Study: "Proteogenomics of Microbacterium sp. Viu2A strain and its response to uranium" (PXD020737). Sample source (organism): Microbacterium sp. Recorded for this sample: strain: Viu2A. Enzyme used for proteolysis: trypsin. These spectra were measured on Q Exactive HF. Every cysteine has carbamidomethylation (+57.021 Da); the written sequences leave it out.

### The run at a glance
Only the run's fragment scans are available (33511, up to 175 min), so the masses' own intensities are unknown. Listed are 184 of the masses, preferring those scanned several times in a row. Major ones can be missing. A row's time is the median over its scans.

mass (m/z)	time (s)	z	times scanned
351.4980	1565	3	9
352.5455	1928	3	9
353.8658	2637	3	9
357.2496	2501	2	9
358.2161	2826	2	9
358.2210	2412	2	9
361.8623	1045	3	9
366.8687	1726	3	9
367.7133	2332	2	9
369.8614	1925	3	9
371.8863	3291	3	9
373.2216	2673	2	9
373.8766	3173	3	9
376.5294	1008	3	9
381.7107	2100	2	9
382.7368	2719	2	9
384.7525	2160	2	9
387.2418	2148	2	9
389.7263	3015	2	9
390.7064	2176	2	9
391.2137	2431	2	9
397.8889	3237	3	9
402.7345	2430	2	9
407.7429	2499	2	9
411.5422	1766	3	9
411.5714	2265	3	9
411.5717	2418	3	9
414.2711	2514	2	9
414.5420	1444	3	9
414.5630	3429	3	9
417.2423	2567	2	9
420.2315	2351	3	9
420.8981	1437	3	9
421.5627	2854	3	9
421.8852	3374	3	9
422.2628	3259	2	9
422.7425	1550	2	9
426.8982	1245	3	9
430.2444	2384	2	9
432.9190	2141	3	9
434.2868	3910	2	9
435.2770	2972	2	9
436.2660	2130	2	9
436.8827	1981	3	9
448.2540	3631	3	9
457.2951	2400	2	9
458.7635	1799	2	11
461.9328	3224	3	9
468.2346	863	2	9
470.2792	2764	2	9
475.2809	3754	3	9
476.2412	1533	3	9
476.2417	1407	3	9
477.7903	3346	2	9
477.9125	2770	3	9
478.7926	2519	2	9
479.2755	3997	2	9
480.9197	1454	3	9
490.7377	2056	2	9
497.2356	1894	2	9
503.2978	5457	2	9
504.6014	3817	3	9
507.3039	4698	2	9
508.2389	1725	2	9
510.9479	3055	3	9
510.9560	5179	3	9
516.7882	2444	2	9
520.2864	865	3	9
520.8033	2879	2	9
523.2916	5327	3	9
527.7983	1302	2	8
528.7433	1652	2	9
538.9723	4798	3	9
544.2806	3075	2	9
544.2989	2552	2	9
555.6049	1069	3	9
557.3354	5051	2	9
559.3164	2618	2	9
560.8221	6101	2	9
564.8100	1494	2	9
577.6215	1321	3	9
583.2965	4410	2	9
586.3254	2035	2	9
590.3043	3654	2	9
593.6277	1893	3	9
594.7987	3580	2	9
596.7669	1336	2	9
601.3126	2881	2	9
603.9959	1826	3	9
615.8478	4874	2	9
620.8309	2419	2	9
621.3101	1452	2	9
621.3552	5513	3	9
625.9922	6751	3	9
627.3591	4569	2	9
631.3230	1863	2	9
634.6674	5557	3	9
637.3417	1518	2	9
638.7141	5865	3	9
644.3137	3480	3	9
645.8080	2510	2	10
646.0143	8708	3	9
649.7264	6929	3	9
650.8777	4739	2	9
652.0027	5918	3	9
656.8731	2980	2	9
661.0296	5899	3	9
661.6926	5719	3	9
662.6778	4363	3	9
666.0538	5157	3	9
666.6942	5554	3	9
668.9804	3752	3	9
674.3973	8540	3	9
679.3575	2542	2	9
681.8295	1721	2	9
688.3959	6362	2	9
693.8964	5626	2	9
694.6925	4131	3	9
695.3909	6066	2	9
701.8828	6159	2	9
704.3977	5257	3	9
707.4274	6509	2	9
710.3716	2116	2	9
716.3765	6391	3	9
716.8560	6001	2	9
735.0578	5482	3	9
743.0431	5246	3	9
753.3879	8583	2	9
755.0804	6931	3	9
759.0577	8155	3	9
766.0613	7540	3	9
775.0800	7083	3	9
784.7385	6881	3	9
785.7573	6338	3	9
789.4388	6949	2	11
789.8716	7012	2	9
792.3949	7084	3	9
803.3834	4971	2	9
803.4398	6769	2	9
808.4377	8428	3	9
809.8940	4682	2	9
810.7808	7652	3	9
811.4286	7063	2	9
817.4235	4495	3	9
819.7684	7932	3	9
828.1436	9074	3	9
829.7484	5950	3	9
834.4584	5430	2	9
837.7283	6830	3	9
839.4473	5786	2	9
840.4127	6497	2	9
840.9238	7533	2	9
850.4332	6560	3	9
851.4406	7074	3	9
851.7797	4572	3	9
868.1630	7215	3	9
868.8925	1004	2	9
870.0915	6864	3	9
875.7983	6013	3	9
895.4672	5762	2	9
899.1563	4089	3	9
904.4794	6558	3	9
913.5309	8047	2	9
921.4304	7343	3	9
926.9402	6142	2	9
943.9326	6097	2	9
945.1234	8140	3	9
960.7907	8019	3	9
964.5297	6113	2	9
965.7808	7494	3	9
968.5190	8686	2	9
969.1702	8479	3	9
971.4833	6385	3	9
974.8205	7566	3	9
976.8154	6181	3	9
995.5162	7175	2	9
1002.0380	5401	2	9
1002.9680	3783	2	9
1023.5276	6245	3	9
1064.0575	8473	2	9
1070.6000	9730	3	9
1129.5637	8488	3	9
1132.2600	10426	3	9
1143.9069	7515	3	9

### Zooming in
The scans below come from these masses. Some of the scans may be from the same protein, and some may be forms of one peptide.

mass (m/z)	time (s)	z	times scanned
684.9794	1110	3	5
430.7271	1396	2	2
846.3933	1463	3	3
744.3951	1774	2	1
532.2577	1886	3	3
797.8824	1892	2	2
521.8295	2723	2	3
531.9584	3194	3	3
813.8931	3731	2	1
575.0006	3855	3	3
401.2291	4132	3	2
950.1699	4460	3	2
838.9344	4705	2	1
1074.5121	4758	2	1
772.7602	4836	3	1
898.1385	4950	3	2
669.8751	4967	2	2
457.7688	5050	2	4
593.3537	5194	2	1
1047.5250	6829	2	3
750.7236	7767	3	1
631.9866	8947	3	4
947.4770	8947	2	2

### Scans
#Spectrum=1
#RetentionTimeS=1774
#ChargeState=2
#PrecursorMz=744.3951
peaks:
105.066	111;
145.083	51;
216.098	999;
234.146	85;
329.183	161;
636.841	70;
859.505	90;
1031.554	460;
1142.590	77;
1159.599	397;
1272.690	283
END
Candidate: SQIQGDELRVQSK
ID confidence: high
What each peak is: 216.098 (b2), 234.146 (y2), 329.183 (b3), 636.841 (y11++), 859.505 (y7), 1031.554 (y9), 1142.590 (y10-NH3), 1159.599 (y10), 1272.690 (y11)

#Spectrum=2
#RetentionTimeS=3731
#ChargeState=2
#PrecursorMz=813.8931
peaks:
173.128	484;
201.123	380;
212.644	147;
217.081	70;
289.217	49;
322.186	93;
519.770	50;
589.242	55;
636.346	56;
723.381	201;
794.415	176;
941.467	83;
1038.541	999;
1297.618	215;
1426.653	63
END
Candidate: SLESGDPFASGKEFR
ID confidence: very high
What each peak is: 173.128 (a2), 201.123 (b2), 217.081 (int(ES)), 322.186 (y2), 519.770 (y9++), 589.242 (b6), 636.346 (y5), 723.381 (y6), 794.415 (y7), 1038.541 (y9), 1297.618 (y12), 1426.653 (y13)

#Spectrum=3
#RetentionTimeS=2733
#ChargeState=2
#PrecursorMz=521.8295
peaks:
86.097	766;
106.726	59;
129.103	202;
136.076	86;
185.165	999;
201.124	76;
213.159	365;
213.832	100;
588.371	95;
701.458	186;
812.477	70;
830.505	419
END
Candidate: LVEILEKAK
ID confidence: high
What each peak is: 86.097 (imm L/I), 129.103 (y1-H2O), 185.165 (a2), 201.124 (y2-NH3), 213.159 (b2), 588.371 (y5), 701.458 (y6), 812.477 (y7-H2O), 830.505 (y7)

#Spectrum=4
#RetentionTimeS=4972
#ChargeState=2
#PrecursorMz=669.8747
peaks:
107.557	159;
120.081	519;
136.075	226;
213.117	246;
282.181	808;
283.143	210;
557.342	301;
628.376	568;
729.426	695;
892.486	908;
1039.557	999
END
Candidate: VSIFYTAPTAIR
ID confidence: high
What each peak is: 120.081 (imm F), 136.075 (imm Y), 282.181 (b3-H2O), 557.342 (y5), 628.376 (y6), 729.426 (y7), 892.486 (y8), 1039.557 (y9)

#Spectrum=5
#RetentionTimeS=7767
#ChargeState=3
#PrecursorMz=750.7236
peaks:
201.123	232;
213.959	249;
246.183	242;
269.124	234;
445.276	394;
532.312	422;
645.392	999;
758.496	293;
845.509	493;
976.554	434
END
Candidate: EVGDTTTLADTAVMSIISAQVK
ID confidence: high
What each peak is: 201.123 (a2), 246.183 (y2), 445.276 (y4), 532.312 (y5), 645.392 (y6), 845.509 (y8), 976.554 (y9)

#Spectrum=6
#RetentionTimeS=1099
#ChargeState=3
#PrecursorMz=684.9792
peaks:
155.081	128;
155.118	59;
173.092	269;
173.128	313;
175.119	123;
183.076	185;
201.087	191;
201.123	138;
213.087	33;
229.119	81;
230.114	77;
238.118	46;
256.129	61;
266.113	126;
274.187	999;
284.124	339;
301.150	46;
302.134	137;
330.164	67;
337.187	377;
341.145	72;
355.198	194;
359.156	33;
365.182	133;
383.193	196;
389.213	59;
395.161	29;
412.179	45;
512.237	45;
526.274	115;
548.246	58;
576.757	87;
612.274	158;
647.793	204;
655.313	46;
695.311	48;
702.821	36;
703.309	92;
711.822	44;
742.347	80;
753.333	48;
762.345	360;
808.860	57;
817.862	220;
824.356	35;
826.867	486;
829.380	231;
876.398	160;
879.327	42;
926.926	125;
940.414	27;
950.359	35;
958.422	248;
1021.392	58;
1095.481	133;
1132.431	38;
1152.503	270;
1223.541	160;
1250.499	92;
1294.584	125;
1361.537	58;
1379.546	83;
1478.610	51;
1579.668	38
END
Candidate: EATVETQAAGHESSEHDVR
ID confidence: very high
What each peak is: 173.092 (a2), 173.128 (int(TV-CO)), 175.119 (y1), 183.076 (b2-H2O), 201.087 (b2), 201.123 (int(TV)), 229.119 (int(VE)), 230.114 (int(TQ)), 274.187 (y2), 284.124 (b3-H2O), 301.150 (int(TQA)), 302.134 (b3), 330.164 (int(TVE)), 341.145 (int(ETQ-H2O)), 359.156 (int(ETQ)), 383.193 (b4-H2O), 389.213 (y3), 512.237 (b5-H2O), 526.274 (y4), 576.757 (y10++), 612.274 (y11++), 647.793 (y12++), 655.313 (y5), 702.821 (y13-H2O++), 703.309 (y13-NH3++), 711.822 (y13++), 742.347 (y6), 753.333 (y14-H2O++), 762.345 (y14++), 817.862 (y15-H2O++), 826.867 (y15++), 829.380 (y7), 876.398 (y16++), 926.926 (y17++), 940.414 (y8-H2O), 958.422 (y8), 1095.481 (y9), 1152.503 (y10), 1223.541 (y11), 1294.584 (y12)

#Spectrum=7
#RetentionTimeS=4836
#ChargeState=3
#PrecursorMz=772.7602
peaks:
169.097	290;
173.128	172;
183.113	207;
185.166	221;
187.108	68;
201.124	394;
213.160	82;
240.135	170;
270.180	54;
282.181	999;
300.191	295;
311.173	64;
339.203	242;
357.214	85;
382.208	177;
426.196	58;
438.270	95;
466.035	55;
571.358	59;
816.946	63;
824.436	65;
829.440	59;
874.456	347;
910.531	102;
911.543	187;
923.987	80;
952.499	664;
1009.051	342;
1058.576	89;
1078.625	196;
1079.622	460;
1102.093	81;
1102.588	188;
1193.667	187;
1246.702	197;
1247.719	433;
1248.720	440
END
Candidate: ISVIGVGPERDQVVVRHDLLD
ID confidence: high
What each peak is: 169.097 (int(SV-H2O)), 173.128 (a2), 183.113 (b2-H2O), 185.166 (int(VI-CO)), 187.108 (int(SV)), 201.124 (b2), 213.160 (int(VI)), 270.180 (int(VIG)), 282.181 (b3-H2O), 300.191 (b3), 311.173 (int(GVGP)), 357.214 (int(SVIG)), 874.456 (y15++), 923.987 (y16++), 952.499 (y17++), 1009.051 (y18++), 1058.576 (y19++), 1102.093 (y20++), 1102.588 (y20++ 13C), 1193.667 (y10)

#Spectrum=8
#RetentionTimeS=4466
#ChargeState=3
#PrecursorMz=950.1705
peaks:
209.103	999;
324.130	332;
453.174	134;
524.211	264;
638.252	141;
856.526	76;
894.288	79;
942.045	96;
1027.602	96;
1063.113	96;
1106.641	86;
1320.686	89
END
Candidate: AHDEANSAGIGDLVLINETRPLSATKR
ID confidence: low
What each peak is: 209.103 (b2), 324.130 (b3), 453.174 (b4), 524.211 (b5), 638.252 (b6), 942.045 (y17++), 1320.686 (y25++)

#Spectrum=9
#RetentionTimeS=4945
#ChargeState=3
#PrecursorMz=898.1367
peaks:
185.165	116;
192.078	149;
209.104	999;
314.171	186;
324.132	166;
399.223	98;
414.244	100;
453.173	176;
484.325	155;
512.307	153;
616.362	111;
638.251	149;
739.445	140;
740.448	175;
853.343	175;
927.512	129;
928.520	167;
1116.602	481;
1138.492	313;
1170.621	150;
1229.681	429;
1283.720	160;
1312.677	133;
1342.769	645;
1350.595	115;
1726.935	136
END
Candidate: AHDEANSAGIGDLVLINETRPLSATK
ID confidence: high
What each peak is: 209.104 (b2), 324.132 (b3), 399.223 (int(IGDL)), 453.173 (b4), 616.362 (y6), 638.251 (b6), 853.343 (b9), 1116.602 (y10), 1138.492 (b12), 1229.681 (y11), 1342.769 (y12)
Probable second peptide in the scan: EAIVVLNQSTPGTPLVR [z=2] - 314.171 (b3), 484.325 (y4), 512.307 (b5), 739.445 (y7)

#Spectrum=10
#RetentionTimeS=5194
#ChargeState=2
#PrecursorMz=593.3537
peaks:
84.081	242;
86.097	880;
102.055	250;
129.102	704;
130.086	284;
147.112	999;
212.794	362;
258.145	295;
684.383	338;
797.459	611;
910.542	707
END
Candidate: WRLVEILEK
ID confidence: very high
What each peak is: 84.081 (imm K-NH3), 86.097 (imm L/I), 102.055 (imm E), 129.102 (y1-H2O), 130.086 (y1-NH3), 147.112 (y1), 258.145 (y2-H2O), 684.383 (b5), 797.459 (b6), 910.542 (b7)

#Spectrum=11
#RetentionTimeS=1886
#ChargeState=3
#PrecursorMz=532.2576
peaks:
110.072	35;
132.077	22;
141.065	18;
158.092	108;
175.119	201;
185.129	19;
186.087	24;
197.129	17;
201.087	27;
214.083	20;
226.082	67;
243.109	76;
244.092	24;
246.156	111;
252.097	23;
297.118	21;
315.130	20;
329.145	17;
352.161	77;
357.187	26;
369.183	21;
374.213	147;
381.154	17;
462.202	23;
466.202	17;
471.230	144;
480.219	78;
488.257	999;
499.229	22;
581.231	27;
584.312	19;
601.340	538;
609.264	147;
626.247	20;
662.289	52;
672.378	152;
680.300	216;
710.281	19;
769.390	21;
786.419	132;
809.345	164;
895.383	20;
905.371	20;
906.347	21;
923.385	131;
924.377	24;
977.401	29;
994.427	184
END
Candidate: VDHQEAENALNQAR
ID confidence: very high
What each peak is: 110.072 (imm H), 158.092 (y1-NH3), 175.119 (y1), 185.129 (int(AL)), 186.087 (int(NA)), 201.087 (int(EA)), 226.082 (int(EN-H2O)), 243.109 (int(NQ)), 244.092 (int(EN)), 246.156 (y2), 297.118 (int(AEN-H2O)), 315.130 (int(AEN)), 329.145 (int(QEA)), 352.161 (b3), 357.187 (y3-NH3), 374.213 (y3), 381.154 (int(DHQ)), 466.202 (int(HQEA)), 471.230 (y4-NH3), 480.219 (b4), 488.257 (y4), 584.312 (y5-NH3), 601.340 (y5), 609.264 (b5), 662.289 (b6-H2O), 672.378 (y6), 680.300 (b6), 769.390 (y7-NH3), 786.419 (y7), 809.345 (b7), 905.371 (b8-H2O), 923.385 (b8), 977.401 (b9-NH3), 994.427 (b9)

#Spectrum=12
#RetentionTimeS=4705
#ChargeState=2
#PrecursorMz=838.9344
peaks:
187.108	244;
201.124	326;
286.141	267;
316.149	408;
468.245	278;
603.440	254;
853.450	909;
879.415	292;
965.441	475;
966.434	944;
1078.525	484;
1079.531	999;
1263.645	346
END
Candidate: TVDVAIISGGNEAQFR
ID confidence: high
What each peak is: 201.124 (b2), 286.141 (int(DVA)), 316.149 (b3), 468.245 (b5-H2O), 965.441 (y9), 1078.525 (y10)

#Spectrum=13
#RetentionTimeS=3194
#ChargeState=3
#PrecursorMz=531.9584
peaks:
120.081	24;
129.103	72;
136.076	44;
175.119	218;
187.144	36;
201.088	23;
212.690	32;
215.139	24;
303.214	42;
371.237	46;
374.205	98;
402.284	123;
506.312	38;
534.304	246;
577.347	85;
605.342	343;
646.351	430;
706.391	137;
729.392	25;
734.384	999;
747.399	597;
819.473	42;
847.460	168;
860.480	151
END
Candidate: RITYAELTDEVKR
ID confidence: very high
What each peak is: 136.076 (imm Y), 175.119 (y1), 187.144 (int(IT-CO)), 201.088 (int(AE)), 215.139 (int(IT)), 303.214 (y2), 371.237 (b3), 374.205 (y6++), 402.284 (y3), 506.312 (a4), 534.304 (b4), 577.347 (a5), 605.342 (b5), 646.351 (y5), 706.391 (a6), 729.392 (y6-H2O), 734.384 (b6), 747.399 (y6), 819.473 (a7), 847.460 (b7), 860.480 (y7)

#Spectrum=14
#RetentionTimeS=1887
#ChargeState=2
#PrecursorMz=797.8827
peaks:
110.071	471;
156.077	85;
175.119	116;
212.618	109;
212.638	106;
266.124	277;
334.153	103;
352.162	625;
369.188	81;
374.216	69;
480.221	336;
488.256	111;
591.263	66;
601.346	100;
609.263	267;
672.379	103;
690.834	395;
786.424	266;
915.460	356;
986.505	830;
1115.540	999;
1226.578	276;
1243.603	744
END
Same neutral mass as scan 11, at another charge and at about the same time. Shared peaks include that scan's b4, b5, y1, y3, y4, y5, y6 and y7.
Candidate: VDHQEAENALNQAR
ID confidence: very high
What each peak is: 110.071 (imm H), 175.119 (y1), 266.124 (int(HQ)), 334.153 (b3-H2O), 352.162 (b3), 374.216 (y3), 480.221 (b4), 488.256 (y4), 591.263 (b5-H2O), 601.346 (y5), 609.263 (b5), 672.379 (y6), 690.834 (y12++), 786.424 (y7), 915.460 (y8), 986.505 (y9), 1115.540 (y10), 1226.578 (y11-NH3), 1243.603 (y11)

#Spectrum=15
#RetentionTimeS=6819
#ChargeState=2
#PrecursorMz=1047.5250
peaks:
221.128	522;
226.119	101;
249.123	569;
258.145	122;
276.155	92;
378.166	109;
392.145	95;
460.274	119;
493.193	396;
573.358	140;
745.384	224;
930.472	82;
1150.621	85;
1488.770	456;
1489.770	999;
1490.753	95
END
Candidate: TFEDLPQNAQDYVLALEK
ID confidence: high
What each peak is: 221.128 (a2), 226.119 (int(PQ)), 249.123 (b2), 258.145 (y2-H2O), 276.155 (y2), 378.166 (b3), 392.145 (int(FED)), 460.274 (y4), 493.193 (b4), 573.358 (y5), 1488.770 (y13)

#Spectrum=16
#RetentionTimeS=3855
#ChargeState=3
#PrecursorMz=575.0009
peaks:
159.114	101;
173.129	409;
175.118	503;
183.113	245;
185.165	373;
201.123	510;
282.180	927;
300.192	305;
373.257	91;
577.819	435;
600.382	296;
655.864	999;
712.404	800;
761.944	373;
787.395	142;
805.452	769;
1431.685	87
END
Compared with scan 7, this peptide measures about 593.28 Da lighter. The peaks in common include scan 7's b2 and b3. Shifted by that mass, divided by the ion's charge: scan 7's y10 to 600.382 (y5 here), y15++ to 577.819 (y10++ here), y17++ to 655.864 (y12++ here), y18++ to 712.404 (y13++ here), y19++ to 761.944 (y14++ here).
Candidate: ISVIGVGPERDQVVVR
ID confidence: very high
What each peak is: 173.129 (a2), 175.118 (y1), 183.113 (b2-H2O), 201.123 (b2), 282.180 (b3-H2O), 300.192 (b3), 373.257 (y3), 577.819 (y10++), 600.382 (y5), 655.864 (y12++), 712.404 (y13++), 761.944 (y14++), 805.452 (y15++)

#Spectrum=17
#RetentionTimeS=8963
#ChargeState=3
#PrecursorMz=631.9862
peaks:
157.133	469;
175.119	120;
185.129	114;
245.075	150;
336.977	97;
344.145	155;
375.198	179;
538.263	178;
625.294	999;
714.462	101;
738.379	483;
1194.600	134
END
Candidate: AITADEVVEDLLSYAER
ID confidence: high
What each peak is: 157.133 (a2), 175.119 (y1), 185.129 (b2), 245.075 (int(DE)), 344.145 (int(DEV)), 375.198 (y3), 538.263 (y4), 625.294 (y5), 738.379 (y6), 1194.600 (y10)

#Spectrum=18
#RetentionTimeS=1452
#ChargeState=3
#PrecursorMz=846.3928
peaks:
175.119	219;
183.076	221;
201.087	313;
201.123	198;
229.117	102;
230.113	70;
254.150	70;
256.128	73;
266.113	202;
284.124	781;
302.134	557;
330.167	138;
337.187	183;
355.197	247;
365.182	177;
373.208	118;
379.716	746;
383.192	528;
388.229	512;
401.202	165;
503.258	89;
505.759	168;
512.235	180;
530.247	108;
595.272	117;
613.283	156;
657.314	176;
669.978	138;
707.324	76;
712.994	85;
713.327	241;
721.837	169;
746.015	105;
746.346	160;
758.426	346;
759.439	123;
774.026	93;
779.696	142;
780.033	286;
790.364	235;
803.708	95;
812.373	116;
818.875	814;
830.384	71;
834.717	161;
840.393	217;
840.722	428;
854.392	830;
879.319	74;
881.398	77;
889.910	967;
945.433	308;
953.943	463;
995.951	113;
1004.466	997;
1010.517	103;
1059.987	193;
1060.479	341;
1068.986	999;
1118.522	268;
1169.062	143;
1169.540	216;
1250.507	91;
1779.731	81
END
Compared with scan 6, the neutral mass is about 484.24 Da heavier. The peaks in common include scan 6's b2, b3 and y1. Moved by the same mass, divided by the ion's charge: scan 6's y2 to 758.426 (y7 here), y4 to 1010.517 (y9 here), y10++ to 818.875 (y15++ here), y11++ to 854.392 (y16++ here), y12++ to 889.910 (y17++ here).
Candidate: EATVETQAAGHESSEHDVRDAAAR
ID confidence: very high
What each peak is: 175.119 (y1), 183.076 (b2-H2O), 201.087 (b2), 201.123 (int(TV)), 229.117 (int(VE)), 230.113 (int(TQ)), 284.124 (b3-H2O), 302.134 (b3), 330.167 (int(TVE)), 373.208 (a4), 379.716 (y7++), 383.192 (b4-H2O), 388.229 (y4), 401.202 (b4), 503.258 (y5), 505.759 (y9++), 512.235 (b5-H2O), 530.247 (b5), 613.283 (b6-H2O), 657.314 (y12++), 713.327 (y13-NH3++), 721.837 (y13++), 746.015 (y21+++), 746.346 (y21+++ 13C), 758.426 (y7), 779.696 (y22+++), 780.033 (y22+++ 13C), 790.364 (y14++), 812.373 (b8-H2O), 818.875 (y15++), 830.384 (b8), 840.393 (precursor-H2O+++), 840.722 (precursor-NH3+++), 854.392 (y16++), 881.398 (y17-NH3++), 889.910 (y17++), 945.433 (y18-NH3++), 953.943 (y18++), 995.951 (y19-NH3++), 1004.466 (y19++), 1010.517 (y9), 1059.987 (y20-H2O++), 1060.479 (y20-NH3++), 1068.986 (y20++), 1118.522 (y21++), 1779.731 (b17)

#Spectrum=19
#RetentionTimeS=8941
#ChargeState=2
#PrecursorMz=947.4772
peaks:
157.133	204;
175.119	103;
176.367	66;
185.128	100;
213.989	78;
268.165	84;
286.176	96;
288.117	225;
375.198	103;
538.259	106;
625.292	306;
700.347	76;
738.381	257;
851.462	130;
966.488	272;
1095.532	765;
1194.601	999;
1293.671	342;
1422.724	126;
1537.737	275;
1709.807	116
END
Same neutral mass as scan 17, in a different charge state and at about the same time. Shared peaks include scan 17's b2, y1, y3, y4, y5, y6 and y10.
Candidate: AITADEVVEDLLSYAER
ID confidence: very high
What each peak is: 157.133 (a2), 175.119 (y1), 185.128 (b2), 268.165 (b3-H2O), 286.176 (b3), 288.117 (int(TAD)), 375.198 (y3), 538.259 (y4), 625.292 (y5), 700.347 (b7), 738.381 (y6), 851.462 (y7), 966.488 (y8), 1095.532 (y9), 1194.601 (y10), 1293.671 (y11), 1422.724 (y12), 1537.737 (y13), 1709.807 (y15)

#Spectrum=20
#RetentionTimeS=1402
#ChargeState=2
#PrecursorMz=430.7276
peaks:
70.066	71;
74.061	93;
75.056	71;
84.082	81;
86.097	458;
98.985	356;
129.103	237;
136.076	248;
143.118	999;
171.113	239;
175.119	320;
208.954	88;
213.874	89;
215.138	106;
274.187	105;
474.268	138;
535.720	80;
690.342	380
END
Candidate: GISEAEVR
ID confidence: very high
What each peak is: 86.097 (imm L/I), 143.118 (a2), 171.113 (b2), 175.119 (y1), 274.187 (y2), 474.268 (y4), 690.342 (y6)

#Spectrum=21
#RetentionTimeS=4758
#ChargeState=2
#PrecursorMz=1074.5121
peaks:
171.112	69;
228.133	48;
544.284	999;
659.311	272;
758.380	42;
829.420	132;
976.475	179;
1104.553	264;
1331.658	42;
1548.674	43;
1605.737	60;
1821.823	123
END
Candidate: AVGVDTGGCNIQFAVDPTNGR
ID confidence: very high
What each peak is: 171.112 (b2), 228.133 (b3), 544.284 (y5), 659.311 (y6), 758.380 (y7), 829.420 (y8), 976.475 (y9), 1104.553 (y10), 1331.658 (y12), 1605.737 (y15), 1821.823 (y17)

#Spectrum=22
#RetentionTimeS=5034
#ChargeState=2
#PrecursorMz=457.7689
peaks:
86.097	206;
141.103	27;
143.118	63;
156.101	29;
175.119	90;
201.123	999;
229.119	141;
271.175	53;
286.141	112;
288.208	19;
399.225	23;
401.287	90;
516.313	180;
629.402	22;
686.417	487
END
Candidate: DIGIDIIR
ID confidence: very high
What each peak is: 86.097 (imm L/I), 175.119 (y1), 201.123 (a2), 229.119 (b2), 271.175 (y2-NH3), 286.141 (b3), 288.208 (y2), 399.225 (b4), 401.287 (y3), 516.313 (y4), 629.402 (y5), 686.417 (y6)

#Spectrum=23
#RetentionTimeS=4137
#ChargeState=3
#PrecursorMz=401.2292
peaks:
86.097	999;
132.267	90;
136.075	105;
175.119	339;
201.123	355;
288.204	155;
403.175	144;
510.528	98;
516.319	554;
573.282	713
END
Compared with scan 22, the neutral mass is about 287.14 Da heavier. Recurring here: scan 22's y1, y2 and y4. Moved by the same mass: scan 22's b3 to 573.282 (b5 here).
Candidate: MRDIGIDIIR
ID confidence: very high
What each peak is: 86.097 (imm L/I), 175.119 (y1), 288.204 (y2), 403.175 (b3), 516.319 (y4), 573.282 (b5)

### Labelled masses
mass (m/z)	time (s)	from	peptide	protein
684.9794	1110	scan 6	EATVETQAAGHESSEHDVR	rpsQ
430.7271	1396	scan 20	GISEAEVR	carB
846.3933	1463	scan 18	EATVETQAAGHESSEHDVRDAAAR	rpsQ
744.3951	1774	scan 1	SQIQGDELRVQSK	YajQ family cyclic di-GMP-binding protein (A0ACD4B4C5)
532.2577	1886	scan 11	VDHQEAENALNQAR	YajQ family cyclic di-GMP-binding protein (A0ACD4B4C5)
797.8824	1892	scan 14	VDHQEAENALNQAR	YajQ family cyclic di-GMP-binding protein (A0ACD4B4C5)
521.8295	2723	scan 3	LVEILEKAK	rpsQ
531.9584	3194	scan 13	RITYAELTDEVKR	acsA
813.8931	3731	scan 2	SLESGDPFASGKEFR	YajQ family cyclic di-GMP-binding protein (A0ACD4B4C5)
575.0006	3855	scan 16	ISVIGVGPERDQVVVR	Adenylosuccinate synthase (A0ACD4B5X1)
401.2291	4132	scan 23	MRDIGIDIIR	carB
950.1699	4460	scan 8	AHDEANSAGIGDLVLINETRPLSATKR (uncertain)	rpsQ, if the peptide is right
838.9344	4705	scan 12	TVDVAIISGGNEAQFR	HAD-IIB family hydrolase (A0ACD4B4F2)
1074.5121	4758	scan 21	AVGVDTGGCNIQFAVDPTNGR	carB
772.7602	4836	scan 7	ISVIGVGPERDQVVVRHDLLD	Adenylosuccinate synthase (A0ACD4B5X1)
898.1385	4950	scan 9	AHDEANSAGIGDLVLINETRPLSATK	rpsQ
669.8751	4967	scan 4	VSIFYTAPTAIR	acsA
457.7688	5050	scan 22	DIGIDIIR	carB
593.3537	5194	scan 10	WRLVEILEK	rpsQ
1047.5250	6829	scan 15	TFEDLPQNAQDYVLALEK	Adenylosuccinate synthase (A0ACD4B5X1)
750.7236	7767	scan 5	EVGDTTTLADTAVMSIISAQVK	acsA
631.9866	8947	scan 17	AITADEVVEDLLSYAER	Adenylosuccinate synthase (A0ACD4B5X1)
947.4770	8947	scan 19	AITADEVVEDLLSYAER	Adenylosuccinate synthase (A0ACD4B5X1)

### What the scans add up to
- Scans 1, 2, 11 and 14: 3 peptides of YajQ family cyclic di-GMP-binding protein (NMQ05_14680, A0ACD4B4C5, Microbacterium maritypicum). These scans cover residues 12-25, 78-92 and 123-135 of its 162 residues.
- Scans 3, 6, 9, 10 and 18: 5 peptides of Small ribosomal subunit protein uS17 (rpsQ, A0AAD3ZZC7, Microbacterium maritypicum). These scans cover residues 6-29, 73-98 and 100-110 of its 110 residues. Scan 8 may belong here too.
- Scans 4, 5 and 13: 3 peptides of Acetyl-coenzyme A synthetase (acsA, A0A4Y4B1X9, Microbacterium maritypicum). These scans cover residues 109-121, 357-368 and 634-655 of its 655 residues.
- Scans 7, 15, 16, 17 and 19: 4 peptides of Adenylosuccinate synthase (NMQ05_00465, A0ACD4B5X1, Microbacterium maritypicum). These scans cover residues 179-195, 385-402 and 408-428 of its 428 residues.
- Scans 20, 21, 22 and 23: 4 peptides of Carbamoyl phosphate synthase large chain (carB, A0AAJ5VEA5, Microbacterium maritypicum). These scans cover residues 264-294 and 501-508 of its 1095 residues.